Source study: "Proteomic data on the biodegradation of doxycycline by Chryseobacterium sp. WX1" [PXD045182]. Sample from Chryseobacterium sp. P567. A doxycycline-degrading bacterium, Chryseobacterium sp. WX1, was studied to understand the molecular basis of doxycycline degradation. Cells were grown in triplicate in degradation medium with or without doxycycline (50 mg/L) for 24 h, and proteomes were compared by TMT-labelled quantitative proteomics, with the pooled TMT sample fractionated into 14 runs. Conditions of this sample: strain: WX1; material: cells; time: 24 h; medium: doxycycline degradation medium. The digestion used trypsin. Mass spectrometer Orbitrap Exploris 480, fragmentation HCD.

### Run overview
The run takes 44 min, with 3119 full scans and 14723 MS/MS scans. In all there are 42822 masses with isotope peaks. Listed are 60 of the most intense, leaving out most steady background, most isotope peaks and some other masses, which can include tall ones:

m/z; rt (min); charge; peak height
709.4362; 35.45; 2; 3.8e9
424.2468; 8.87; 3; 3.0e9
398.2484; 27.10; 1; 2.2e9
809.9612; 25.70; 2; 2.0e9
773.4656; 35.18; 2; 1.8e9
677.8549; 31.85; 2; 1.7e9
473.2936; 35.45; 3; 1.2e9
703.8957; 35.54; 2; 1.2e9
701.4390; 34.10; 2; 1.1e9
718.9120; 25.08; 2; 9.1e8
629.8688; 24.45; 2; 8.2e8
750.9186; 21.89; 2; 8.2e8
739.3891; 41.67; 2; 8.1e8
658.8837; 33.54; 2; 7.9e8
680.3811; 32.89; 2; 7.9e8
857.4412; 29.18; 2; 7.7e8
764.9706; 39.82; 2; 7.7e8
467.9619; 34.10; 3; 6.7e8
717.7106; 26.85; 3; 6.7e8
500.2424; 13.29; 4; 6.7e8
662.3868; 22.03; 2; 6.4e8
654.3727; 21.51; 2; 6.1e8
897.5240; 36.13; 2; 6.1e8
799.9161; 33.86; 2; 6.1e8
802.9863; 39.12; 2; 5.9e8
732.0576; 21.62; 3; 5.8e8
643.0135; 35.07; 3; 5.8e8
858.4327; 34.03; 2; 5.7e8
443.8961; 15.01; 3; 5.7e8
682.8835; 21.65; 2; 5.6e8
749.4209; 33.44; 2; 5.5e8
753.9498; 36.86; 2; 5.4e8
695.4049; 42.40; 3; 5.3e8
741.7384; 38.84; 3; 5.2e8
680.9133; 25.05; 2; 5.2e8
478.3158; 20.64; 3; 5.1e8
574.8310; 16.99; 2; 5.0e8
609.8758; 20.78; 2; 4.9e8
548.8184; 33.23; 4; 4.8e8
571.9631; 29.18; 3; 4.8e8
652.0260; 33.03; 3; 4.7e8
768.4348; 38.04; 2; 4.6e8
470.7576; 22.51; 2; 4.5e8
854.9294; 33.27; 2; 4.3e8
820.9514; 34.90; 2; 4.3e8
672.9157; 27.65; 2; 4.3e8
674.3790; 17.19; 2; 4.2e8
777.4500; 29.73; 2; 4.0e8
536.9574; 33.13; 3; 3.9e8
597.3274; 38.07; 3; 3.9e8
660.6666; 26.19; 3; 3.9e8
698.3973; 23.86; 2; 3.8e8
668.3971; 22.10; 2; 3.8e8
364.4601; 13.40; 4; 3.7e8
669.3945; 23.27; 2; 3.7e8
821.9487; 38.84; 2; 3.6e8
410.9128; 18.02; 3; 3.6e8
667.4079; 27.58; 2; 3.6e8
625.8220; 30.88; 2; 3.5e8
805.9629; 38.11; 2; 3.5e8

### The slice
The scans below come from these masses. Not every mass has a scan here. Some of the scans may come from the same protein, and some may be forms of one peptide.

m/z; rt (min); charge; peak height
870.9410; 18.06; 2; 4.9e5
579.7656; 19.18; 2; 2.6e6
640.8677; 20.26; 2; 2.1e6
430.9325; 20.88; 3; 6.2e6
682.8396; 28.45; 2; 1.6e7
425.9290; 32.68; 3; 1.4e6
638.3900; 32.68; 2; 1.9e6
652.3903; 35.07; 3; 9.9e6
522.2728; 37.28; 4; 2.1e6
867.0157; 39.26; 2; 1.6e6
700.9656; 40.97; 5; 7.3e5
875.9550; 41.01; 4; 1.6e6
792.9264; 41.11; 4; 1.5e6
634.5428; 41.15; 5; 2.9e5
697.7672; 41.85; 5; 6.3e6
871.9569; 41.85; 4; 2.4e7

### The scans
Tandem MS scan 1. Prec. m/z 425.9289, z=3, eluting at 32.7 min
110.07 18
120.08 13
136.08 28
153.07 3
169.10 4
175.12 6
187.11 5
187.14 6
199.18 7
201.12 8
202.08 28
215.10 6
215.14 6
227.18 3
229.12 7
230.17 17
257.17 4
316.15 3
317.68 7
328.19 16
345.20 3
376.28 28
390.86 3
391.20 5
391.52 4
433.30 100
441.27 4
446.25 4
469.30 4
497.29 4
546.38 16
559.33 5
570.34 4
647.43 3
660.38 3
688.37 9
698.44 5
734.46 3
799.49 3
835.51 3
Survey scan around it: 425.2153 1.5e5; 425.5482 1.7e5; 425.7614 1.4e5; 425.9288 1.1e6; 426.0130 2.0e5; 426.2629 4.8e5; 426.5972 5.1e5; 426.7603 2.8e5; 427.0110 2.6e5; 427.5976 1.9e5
Call: VDIITSTLGK[TMT6plex]
Probability: 99%
Lower-ranked matches: none close
Source protein: 2-amino-3-ketobutyrate coenzyme A ligase (kbl, A0A0N1KTB3, Chryseobacterium indologenes)
Peak identities: 187.11 is a2, 187.14 is int IT-CO, 199.18 is int II-CO, 201.12 is int DI-CO, 215.10 is b2, 215.14 is int IT, 227.18 is int II, 229.12 is int DI, 230.17 is intact tag, 328.19 is b3, 376.28 is y1, 433.30 is y2, 441.27 is b4, 546.38 is y3, 647.43 is y4, 734.46 is y5, 835.51 is y6

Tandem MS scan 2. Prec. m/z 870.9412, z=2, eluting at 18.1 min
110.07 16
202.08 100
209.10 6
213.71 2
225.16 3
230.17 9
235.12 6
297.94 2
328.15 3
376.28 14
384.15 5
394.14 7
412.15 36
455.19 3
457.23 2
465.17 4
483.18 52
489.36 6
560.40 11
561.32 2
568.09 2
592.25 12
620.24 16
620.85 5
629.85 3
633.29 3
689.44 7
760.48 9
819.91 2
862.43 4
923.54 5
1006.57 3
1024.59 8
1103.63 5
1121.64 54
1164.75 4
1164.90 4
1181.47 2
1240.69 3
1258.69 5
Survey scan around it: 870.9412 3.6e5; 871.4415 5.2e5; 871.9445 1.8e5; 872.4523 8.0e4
Call: unknown

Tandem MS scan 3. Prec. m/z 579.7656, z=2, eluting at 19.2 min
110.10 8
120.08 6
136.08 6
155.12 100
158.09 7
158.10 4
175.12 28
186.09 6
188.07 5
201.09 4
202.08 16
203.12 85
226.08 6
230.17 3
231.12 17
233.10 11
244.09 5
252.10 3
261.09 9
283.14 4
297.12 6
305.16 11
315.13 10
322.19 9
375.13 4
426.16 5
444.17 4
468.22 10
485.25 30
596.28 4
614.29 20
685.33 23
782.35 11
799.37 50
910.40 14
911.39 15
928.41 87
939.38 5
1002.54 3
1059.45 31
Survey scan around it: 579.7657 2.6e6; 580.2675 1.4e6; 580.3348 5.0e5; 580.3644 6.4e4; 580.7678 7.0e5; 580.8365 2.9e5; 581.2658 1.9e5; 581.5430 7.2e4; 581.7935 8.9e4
Call: VMENAEYFR
Probability: 99%
Lower-ranked matches: none close
Source protein: 2-amino-3-ketobutyrate coenzyme A ligase (kbl, A0A0N1KTB3, Chryseobacterium indologenes)
Peak identities: 120.08 is immonium F, 136.08 is immonium Y, 158.09 is y1-NH3, 175.12 is y1, 186.09 is int NA, 201.09 is int AE, 203.12 is a2, 226.08 is int EN-H2O, 231.12 is b2, 233.10 is int ME-CO, 244.09 is int EN, 261.09 is int ME, 297.12 is int ENA-H2O, 305.16 is y2-NH3, 315.13 is int ENA, 322.19 is y2, 375.13 is int MEN, 444.17 is int ENAE, 468.22 is y3-NH3, 485.25 is y3, 596.28 is y4-H2O, 614.29 is y4, 685.33 is y5, 782.35 is y6-NH3, 799.37 is y6, 910.40 is y7-H2O, 911.39 is y7-NH3, 928.41 is y7, 1059.45 is y8

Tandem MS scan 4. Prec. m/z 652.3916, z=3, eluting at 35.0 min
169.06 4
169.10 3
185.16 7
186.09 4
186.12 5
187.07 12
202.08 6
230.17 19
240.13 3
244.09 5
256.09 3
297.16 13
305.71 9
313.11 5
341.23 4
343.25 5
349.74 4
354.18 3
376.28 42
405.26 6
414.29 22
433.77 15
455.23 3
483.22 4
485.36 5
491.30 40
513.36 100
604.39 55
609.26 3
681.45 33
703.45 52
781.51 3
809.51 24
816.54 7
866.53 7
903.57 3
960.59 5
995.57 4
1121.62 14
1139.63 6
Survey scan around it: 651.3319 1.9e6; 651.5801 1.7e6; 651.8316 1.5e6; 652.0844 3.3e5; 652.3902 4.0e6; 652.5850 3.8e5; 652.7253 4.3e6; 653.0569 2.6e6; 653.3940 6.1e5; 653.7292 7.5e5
Call: [TMT6plex]-LAVPAQGEGSIVIDK[TMT6plex]
Probability: 99%
Lower-ranked matches: none close
Source protein: DUF6759 domain-containing protein (EU348_01670, A0A411DHU9, Chryseobacterium indologenes)
Peak identities: 169.06 is int GE-H2O, 169.10 is int PA, 186.09 is int QG, 187.07 is int GE, 230.17 is intact tag, 244.09 is int GEG, 297.16 is int PAQ, 343.25 is b1, 354.18 is int PAQG, 376.28 is y1, 414.29 is b2, 483.22 is int PAQGE, 485.36 is a3, 491.30 is y2, 513.36 is b3, 604.39 is y3, 681.45 is b5, 703.45 is y4, 781.51 is a6, 809.51 is b6, 816.54 is y5, 866.53 is b7, 903.57 is y6, 960.59 is y7, 995.57 is b8, 1121.62 is b10-H2O, 1139.63 is b10

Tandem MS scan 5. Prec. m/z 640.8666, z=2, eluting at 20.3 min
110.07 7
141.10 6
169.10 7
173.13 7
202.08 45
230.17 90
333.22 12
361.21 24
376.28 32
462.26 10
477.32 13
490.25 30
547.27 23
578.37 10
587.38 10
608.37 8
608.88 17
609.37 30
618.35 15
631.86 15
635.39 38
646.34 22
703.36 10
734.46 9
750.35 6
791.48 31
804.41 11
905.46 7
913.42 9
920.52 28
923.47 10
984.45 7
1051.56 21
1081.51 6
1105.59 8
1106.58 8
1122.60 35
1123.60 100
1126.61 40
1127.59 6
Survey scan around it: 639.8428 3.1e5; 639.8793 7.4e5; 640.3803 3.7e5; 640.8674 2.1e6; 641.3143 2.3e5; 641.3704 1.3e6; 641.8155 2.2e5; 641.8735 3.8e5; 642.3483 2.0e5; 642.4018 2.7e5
Call: [TMT6plex]-MEGVGTTK[TMT6plex]
Probability: 99%
Lower-ranked matches: none close
Source protein: DUF6759 domain-containing protein (EU348_01670, A0A411DHU9, Chryseobacterium indologenes)
Peak identities: 230.17 is intact tag, 333.22 is a1, 361.21 is b1, 376.28 is y1, 462.26 is a2, 477.32 is y2, 490.25 is b2, 547.27 is b3, 578.37 is y3, 618.35 is a4, 631.86 is precursor-H2O²⁺, 635.39 is y4, 646.34 is b4, 703.36 is b5, 734.46 is y5, 791.48 is y6, 804.41 is b6, 905.46 is b7, 920.52 is y7

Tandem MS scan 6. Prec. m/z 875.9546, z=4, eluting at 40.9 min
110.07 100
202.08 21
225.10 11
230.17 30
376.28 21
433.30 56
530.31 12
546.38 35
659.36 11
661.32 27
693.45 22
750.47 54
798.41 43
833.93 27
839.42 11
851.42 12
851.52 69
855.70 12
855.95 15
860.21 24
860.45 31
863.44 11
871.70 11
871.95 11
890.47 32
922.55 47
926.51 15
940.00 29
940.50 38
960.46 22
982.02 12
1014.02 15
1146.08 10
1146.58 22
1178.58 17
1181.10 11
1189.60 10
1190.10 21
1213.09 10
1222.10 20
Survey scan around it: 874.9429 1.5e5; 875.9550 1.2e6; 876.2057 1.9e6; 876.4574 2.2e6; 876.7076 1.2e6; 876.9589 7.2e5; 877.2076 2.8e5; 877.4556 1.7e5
Call: [TMT6plex]-GVC[Carbamidomethyl]DLADK[TMT6plex]YDALVM[Oxidation]VDDSHATGFIGK[TMT6plex]
Probability: 99%
Lower-ranked matches: none close
Source protein: 2-amino-3-ketobutyrate coenzyme A ligase (kbl, A0A0N1KTB3, Chryseobacterium indologenes)
Peak identities: 110.07 is immonium H, 225.10 is int SH, 230.17 is intact tag, 376.28 is y1, 433.30 is y2, 530.31 is y8²⁺, 546.38 is y3, 659.36 is b8²⁺, 661.32 is b4, 693.45 is y4, 750.47 is y5, 798.41 is b10²⁺, 833.93 is b11²⁺, 851.52 is y6, 871.70 is precursor-NH3⁴⁺, 871.95 is precursor-NH3⁴⁺+i, 890.47 is b12²⁺, 922.55 is y7, 940.00 is b13²⁺, 940.50 is b13²⁺+i, 960.46 is b7, 1213.09 is b18-NH3²⁺

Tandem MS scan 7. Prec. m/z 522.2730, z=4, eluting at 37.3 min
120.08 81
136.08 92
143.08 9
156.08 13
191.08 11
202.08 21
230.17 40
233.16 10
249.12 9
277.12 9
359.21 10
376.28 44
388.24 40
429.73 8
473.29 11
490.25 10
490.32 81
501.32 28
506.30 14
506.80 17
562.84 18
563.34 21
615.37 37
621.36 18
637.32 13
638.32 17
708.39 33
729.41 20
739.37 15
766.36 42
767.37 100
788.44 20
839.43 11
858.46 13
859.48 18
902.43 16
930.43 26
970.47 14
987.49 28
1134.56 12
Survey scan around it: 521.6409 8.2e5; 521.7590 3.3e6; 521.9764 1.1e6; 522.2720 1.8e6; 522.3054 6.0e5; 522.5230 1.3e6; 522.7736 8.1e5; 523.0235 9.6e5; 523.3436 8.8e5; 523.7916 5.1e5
Call: [TMT6plex]-GTLNNEEFLMSMNK[TMT6plex]
Probability: 99%
Lower-ranked matches: none close
Source protein: Transcription termination factor Rho (rho, A0A0N1KSG1, Chryseobacterium indologenes)
Peak identities: 120.08 is immonium F, 230.17 is intact tag, 249.12 is int EF-CO, 277.12 is int EF, 376.28 is y1, 388.24 is b2, 473.29 is y2-NH3, 490.32 is y2, 501.32 is b3, 615.37 is b4, 621.36 is y3, 708.39 is y4, 729.41 is b5, 839.43 is y5, 858.46 is b6, 970.47 is b7-NH3, 987.49 is b7, 1134.56 is b8

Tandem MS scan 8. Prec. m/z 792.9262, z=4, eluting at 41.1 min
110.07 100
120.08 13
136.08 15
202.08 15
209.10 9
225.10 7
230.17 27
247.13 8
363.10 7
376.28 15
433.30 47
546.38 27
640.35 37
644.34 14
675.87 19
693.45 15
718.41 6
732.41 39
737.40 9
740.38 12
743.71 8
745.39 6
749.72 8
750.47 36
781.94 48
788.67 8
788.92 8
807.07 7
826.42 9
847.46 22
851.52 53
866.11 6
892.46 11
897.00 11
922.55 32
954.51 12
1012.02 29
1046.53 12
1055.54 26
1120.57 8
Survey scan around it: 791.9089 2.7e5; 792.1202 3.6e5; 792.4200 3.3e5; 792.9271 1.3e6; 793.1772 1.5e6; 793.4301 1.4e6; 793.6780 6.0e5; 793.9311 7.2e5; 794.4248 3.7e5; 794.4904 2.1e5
Relative to scan 6, this peptide measures about 332.11 Da lighter. The peaks in common include scan 6's y1, y2, y3, y4, y5, y6 and y7.
Call: [TMT6plex]-DLADK[TMT6plex]YDALVMVDDSHATGFIGK[TMT6plex]
Probability: 99%
Lower-ranked matches: none close
Source protein: 2-amino-3-ketobutyrate coenzyme A ligase (kbl, A0A0N1KTB3, Chryseobacterium indologenes)
Peak identities: 110.07 is immonium H, 120.08 is immonium F, 136.08 is immonium Y, 209.10 is int HA, 225.10 is int SH, 230.17 is intact tag, 376.28 is y1, 433.30 is y2, 546.38 is y3, 640.35 is b7²⁺, 644.34 is b4, 675.87 is b8²⁺, 693.45 is y4, 732.41 is b9²⁺, 749.72 is b16³⁺, 750.47 is y5, 781.94 is b10²⁺, 788.67 is precursor-NH3⁴⁺, 788.92 is precursor-NH3⁴⁺+i, 807.07 is b18³⁺, 847.46 is b11²⁺, 851.52 is y6, 897.00 is b12²⁺, 922.55 is y7, 954.51 is b13²⁺, 1012.02 is b14²⁺, 1046.53 is b15-H2O²⁺, 1055.54 is b15²⁺

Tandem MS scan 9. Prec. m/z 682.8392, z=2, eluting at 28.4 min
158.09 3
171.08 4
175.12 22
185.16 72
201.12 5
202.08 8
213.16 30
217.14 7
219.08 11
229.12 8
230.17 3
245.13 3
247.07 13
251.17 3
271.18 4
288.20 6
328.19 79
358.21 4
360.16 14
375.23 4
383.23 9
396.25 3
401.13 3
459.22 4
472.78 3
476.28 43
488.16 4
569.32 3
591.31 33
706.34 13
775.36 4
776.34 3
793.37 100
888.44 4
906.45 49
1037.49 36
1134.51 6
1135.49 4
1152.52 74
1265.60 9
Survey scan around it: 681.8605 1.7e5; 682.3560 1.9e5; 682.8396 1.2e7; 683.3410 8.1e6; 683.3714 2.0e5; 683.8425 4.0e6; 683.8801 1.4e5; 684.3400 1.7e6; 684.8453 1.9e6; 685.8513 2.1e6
Call: VLDMISDDTSLR
Probability: 99%
Lower-ranked matches: none close
Source protein: 2-amino-3-ketobutyrate coenzyme A ligase (kbl, A0A0N1KTB3, Chryseobacterium indologenes)
Peak identities: 158.09 is y1-NH3, 175.12 is y1, 185.16 is a2, 201.12 is int IS, 213.16 is b2, 217.14 is int MI-CO, 219.08 is int DM-CO, 229.12 is int LD, 245.13 is int MI, 247.07 is int DM, 271.18 is y2-NH3, 288.20 is y2, 328.19 is b3, 358.21 is y3-NH3, 360.16 is int LDM, 375.23 is y3, 459.22 is b4, 476.28 is y4, 591.31 is y5, 706.34 is y6, 775.36 is y7-H2O, 776.34 is y7-NH3, 793.37 is y7, 888.44 is y8-H2O, 906.45 is y8, 1037.49 is y9, 1134.51 is y10-H2O, 1135.49 is y10-NH3, 1152.52 is y10, 1265.60 is y11

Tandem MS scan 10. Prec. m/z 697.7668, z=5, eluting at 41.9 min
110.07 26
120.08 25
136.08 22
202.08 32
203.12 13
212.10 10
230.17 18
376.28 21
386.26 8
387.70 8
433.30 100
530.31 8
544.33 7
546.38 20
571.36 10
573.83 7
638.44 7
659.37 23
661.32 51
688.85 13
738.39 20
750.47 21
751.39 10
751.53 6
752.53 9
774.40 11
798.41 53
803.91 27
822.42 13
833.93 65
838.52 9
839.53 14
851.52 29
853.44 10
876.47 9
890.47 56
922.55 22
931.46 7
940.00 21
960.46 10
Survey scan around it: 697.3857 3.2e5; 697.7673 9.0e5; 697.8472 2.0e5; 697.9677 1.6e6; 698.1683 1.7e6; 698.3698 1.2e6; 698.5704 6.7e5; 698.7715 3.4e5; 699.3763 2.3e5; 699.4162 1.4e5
Against scan 6, the neutral mass is about 15.99 Da lighter. Shared peaks include that scan's b13²⁺, y1, y2, y3, y5, y6, y7 and y8²⁺.
Call: [TMT6plex]-GVC[Carbamidomethyl]DLADK[TMT6plex]YDALVMVDDSHATGFIGK[TMT6plex]
Probability: 99%
Lower-ranked matches: none close
Source protein: 2-amino-3-ketobutyrate coenzyme A ligase (kbl, A0A0N1KTB3, Chryseobacterium indologenes)
Peak identities: 110.07 is immonium H, 120.08 is immonium F, 136.08 is immonium Y, 230.17 is intact tag, 376.28 is y1, 386.26 is b2, 433.30 is y2, 530.31 is y8²⁺, 544.33 is int ADK[TMT6plex], 546.38 is y3, 573.83 is y9²⁺, 659.37 is b8²⁺, 661.32 is b4, 688.85 is y11²⁺, 738.39 is y12²⁺, 750.47 is y5, 774.40 is b5, 798.41 is b10²⁺, 803.91 is y13²⁺, 833.93 is b11²⁺, 851.52 is y6, 853.44 is y14²⁺, 890.47 is b12²⁺, 922.55 is y7, 931.46 is b22³⁺, 940.00 is b13²⁺, 960.46 is b7

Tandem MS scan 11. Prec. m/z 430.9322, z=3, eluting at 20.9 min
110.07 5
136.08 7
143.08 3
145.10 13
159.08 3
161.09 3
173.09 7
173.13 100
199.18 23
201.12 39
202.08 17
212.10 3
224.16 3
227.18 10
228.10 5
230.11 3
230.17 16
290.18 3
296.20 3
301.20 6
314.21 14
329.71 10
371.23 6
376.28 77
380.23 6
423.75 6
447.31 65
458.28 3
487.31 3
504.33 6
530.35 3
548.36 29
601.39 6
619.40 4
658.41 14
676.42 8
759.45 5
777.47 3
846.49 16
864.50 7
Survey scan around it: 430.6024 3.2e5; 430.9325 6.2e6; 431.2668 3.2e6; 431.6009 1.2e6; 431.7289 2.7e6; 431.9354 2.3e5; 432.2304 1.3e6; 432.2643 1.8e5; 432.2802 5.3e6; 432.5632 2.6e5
Call: TVIISTGATAK[TMT6plex]
Probability: 99%
Lower-ranked matches: none close
Source protein: Thioredoxin reductase (trxB, A0A411DKR9, Chryseobacterium indologenes)
Peak identities: 145.10 is int AT-CO, 159.08 is int TG, 173.09 is int AT, 173.13 is a2, 199.18 is int II-CO, 201.12 is b2, 212.10 is int TGA-H2O, 224.16 is y2²⁺, 227.18 is int II, 230.11 is int TGA, 230.17 is intact tag, 296.20 is b3-H2O, 301.20 is y4-H2O²⁺, 314.21 is b3, 329.71 is y5-H2O²⁺, 376.28 is y1, 380.23 is y6-H2O²⁺, 423.75 is y7-H2O²⁺, 447.31 is y2, 530.35 is y3-H2O, 548.36 is y3, 601.39 is y4-H2O, 619.40 is y4, 658.41 is y5-H2O, 676.42 is y5, 759.45 is y6-H2O, 777.47 is y6, 846.49 is y7-H2O, 864.50 is y7

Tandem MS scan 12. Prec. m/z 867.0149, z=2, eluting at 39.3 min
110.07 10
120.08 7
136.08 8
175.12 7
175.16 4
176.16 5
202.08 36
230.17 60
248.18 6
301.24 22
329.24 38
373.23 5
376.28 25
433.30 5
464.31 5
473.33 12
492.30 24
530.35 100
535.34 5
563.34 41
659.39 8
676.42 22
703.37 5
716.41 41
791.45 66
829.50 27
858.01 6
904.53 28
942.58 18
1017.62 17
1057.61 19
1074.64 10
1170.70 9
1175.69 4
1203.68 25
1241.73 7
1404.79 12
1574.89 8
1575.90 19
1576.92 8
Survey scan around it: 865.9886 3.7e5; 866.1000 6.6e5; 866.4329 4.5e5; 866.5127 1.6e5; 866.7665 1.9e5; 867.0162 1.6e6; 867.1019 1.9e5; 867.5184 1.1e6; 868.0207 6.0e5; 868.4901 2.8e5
Call: [TMT6plex]-VYAIDIIGEPGK[TMT6plex]
Probability: 99%
Lower-ranked matches: none close
Source protein: Alpha/beta hydrolase (EU348_06875, A0A411DKM3, Chryseobacterium indologenes)
Peak identities: 136.08 is immonium Y, 230.17 is intact tag, 301.24 is a1, 329.24 is b1, 376.28 is y1, 433.30 is y2, 464.31 is a2, 492.30 is b2, 530.35 is y3, 535.34 is a3, 563.34 is b3, 659.39 is y4, 676.42 is b4, 716.41 is y5, 791.45 is b5, 829.50 is y6, 858.01 is precursor-H2O²⁺, 904.53 is b6, 942.58 is y7, 1017.62 is b7, 1057.61 is y8, 1074.64 is b8, 1170.70 is y9, 1175.69 is a9, 1203.68 is b9, 1241.73 is y10, 1404.79 is y11

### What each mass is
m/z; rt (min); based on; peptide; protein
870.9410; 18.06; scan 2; unlabelled; -
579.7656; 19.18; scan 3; VMENAEYFR; kbl
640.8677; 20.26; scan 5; [TMT6plex]-MEGVGTTK[TMT6plex]; DUF6759 domain-containing protein (A0A411DHU9)
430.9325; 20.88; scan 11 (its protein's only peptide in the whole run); TVIISTGATAK[TMT6plex]; trxB (rests on one peptide)
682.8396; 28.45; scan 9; VLDMISDDTSLR; kbl
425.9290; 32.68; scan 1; VDIITSTLGK[TMT6plex]; kbl
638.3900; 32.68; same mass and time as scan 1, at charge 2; VDIITSTLGK[TMT6plex]; kbl
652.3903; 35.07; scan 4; [TMT6plex]-LAVPAQGEGSIVIDK[TMT6plex]; DUF6759 domain-containing protein (A0A411DHU9)
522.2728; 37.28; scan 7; [TMT6plex]-GTLNNEEFLMSMNK[TMT6plex]; rho
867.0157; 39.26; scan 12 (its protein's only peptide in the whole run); [TMT6plex]-VYAIDIIGEPGK[TMT6plex]; Alpha/beta hydrolase (A0A411DKM3) (rests on one peptide)
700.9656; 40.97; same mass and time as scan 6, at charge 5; [TMT6plex]-GVC[Carbamidomethyl]DLADK[TMT6plex]YDALVM[Oxidation]VDDSHATGFIGK[TMT6plex]; kbl
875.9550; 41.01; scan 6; [TMT6plex]-GVC[Carbamidomethyl]DLADK[TMT6plex]YDALVM[Oxidation]VDDSHATGFIGK[TMT6plex]; kbl
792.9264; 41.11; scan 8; [TMT6plex]-DLADK[TMT6plex]YDALVMVDDSHATGFIGK[TMT6plex]; kbl
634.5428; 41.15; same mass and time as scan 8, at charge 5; [TMT6plex]-DLADK[TMT6plex]YDALVMVDDSHATGFIGK[TMT6plex]; kbl
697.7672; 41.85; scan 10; [TMT6plex]-GVC[Carbamidomethyl]DLADK[TMT6plex]YDALVMVDDSHATGFIGK[TMT6plex]; kbl
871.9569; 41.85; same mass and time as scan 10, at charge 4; [TMT6plex]-GVC[Carbamidomethyl]DLADK[TMT6plex]YDALVMVDDSHATGFIGK[TMT6plex]; kbl

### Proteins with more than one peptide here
- Scans 1, 3, 6, 8, 9 and 10: 5 peptides of 2-amino-3-ketobutyrate coenzyme A ligase (kbl, A0A0N1KTB3, Chryseobacterium indologenes). These scans cover residues 195-220, 235-244, 288-299 and 302-310 of its 398 residues.
- Scans 4 and 5: 2 peptides of DUF6759 domain-containing protein (EU348_01670, A0A411DHU9, Chryseobacterium indologenes). These scans cover residues 199-206 and 209-223 of its 254 residues.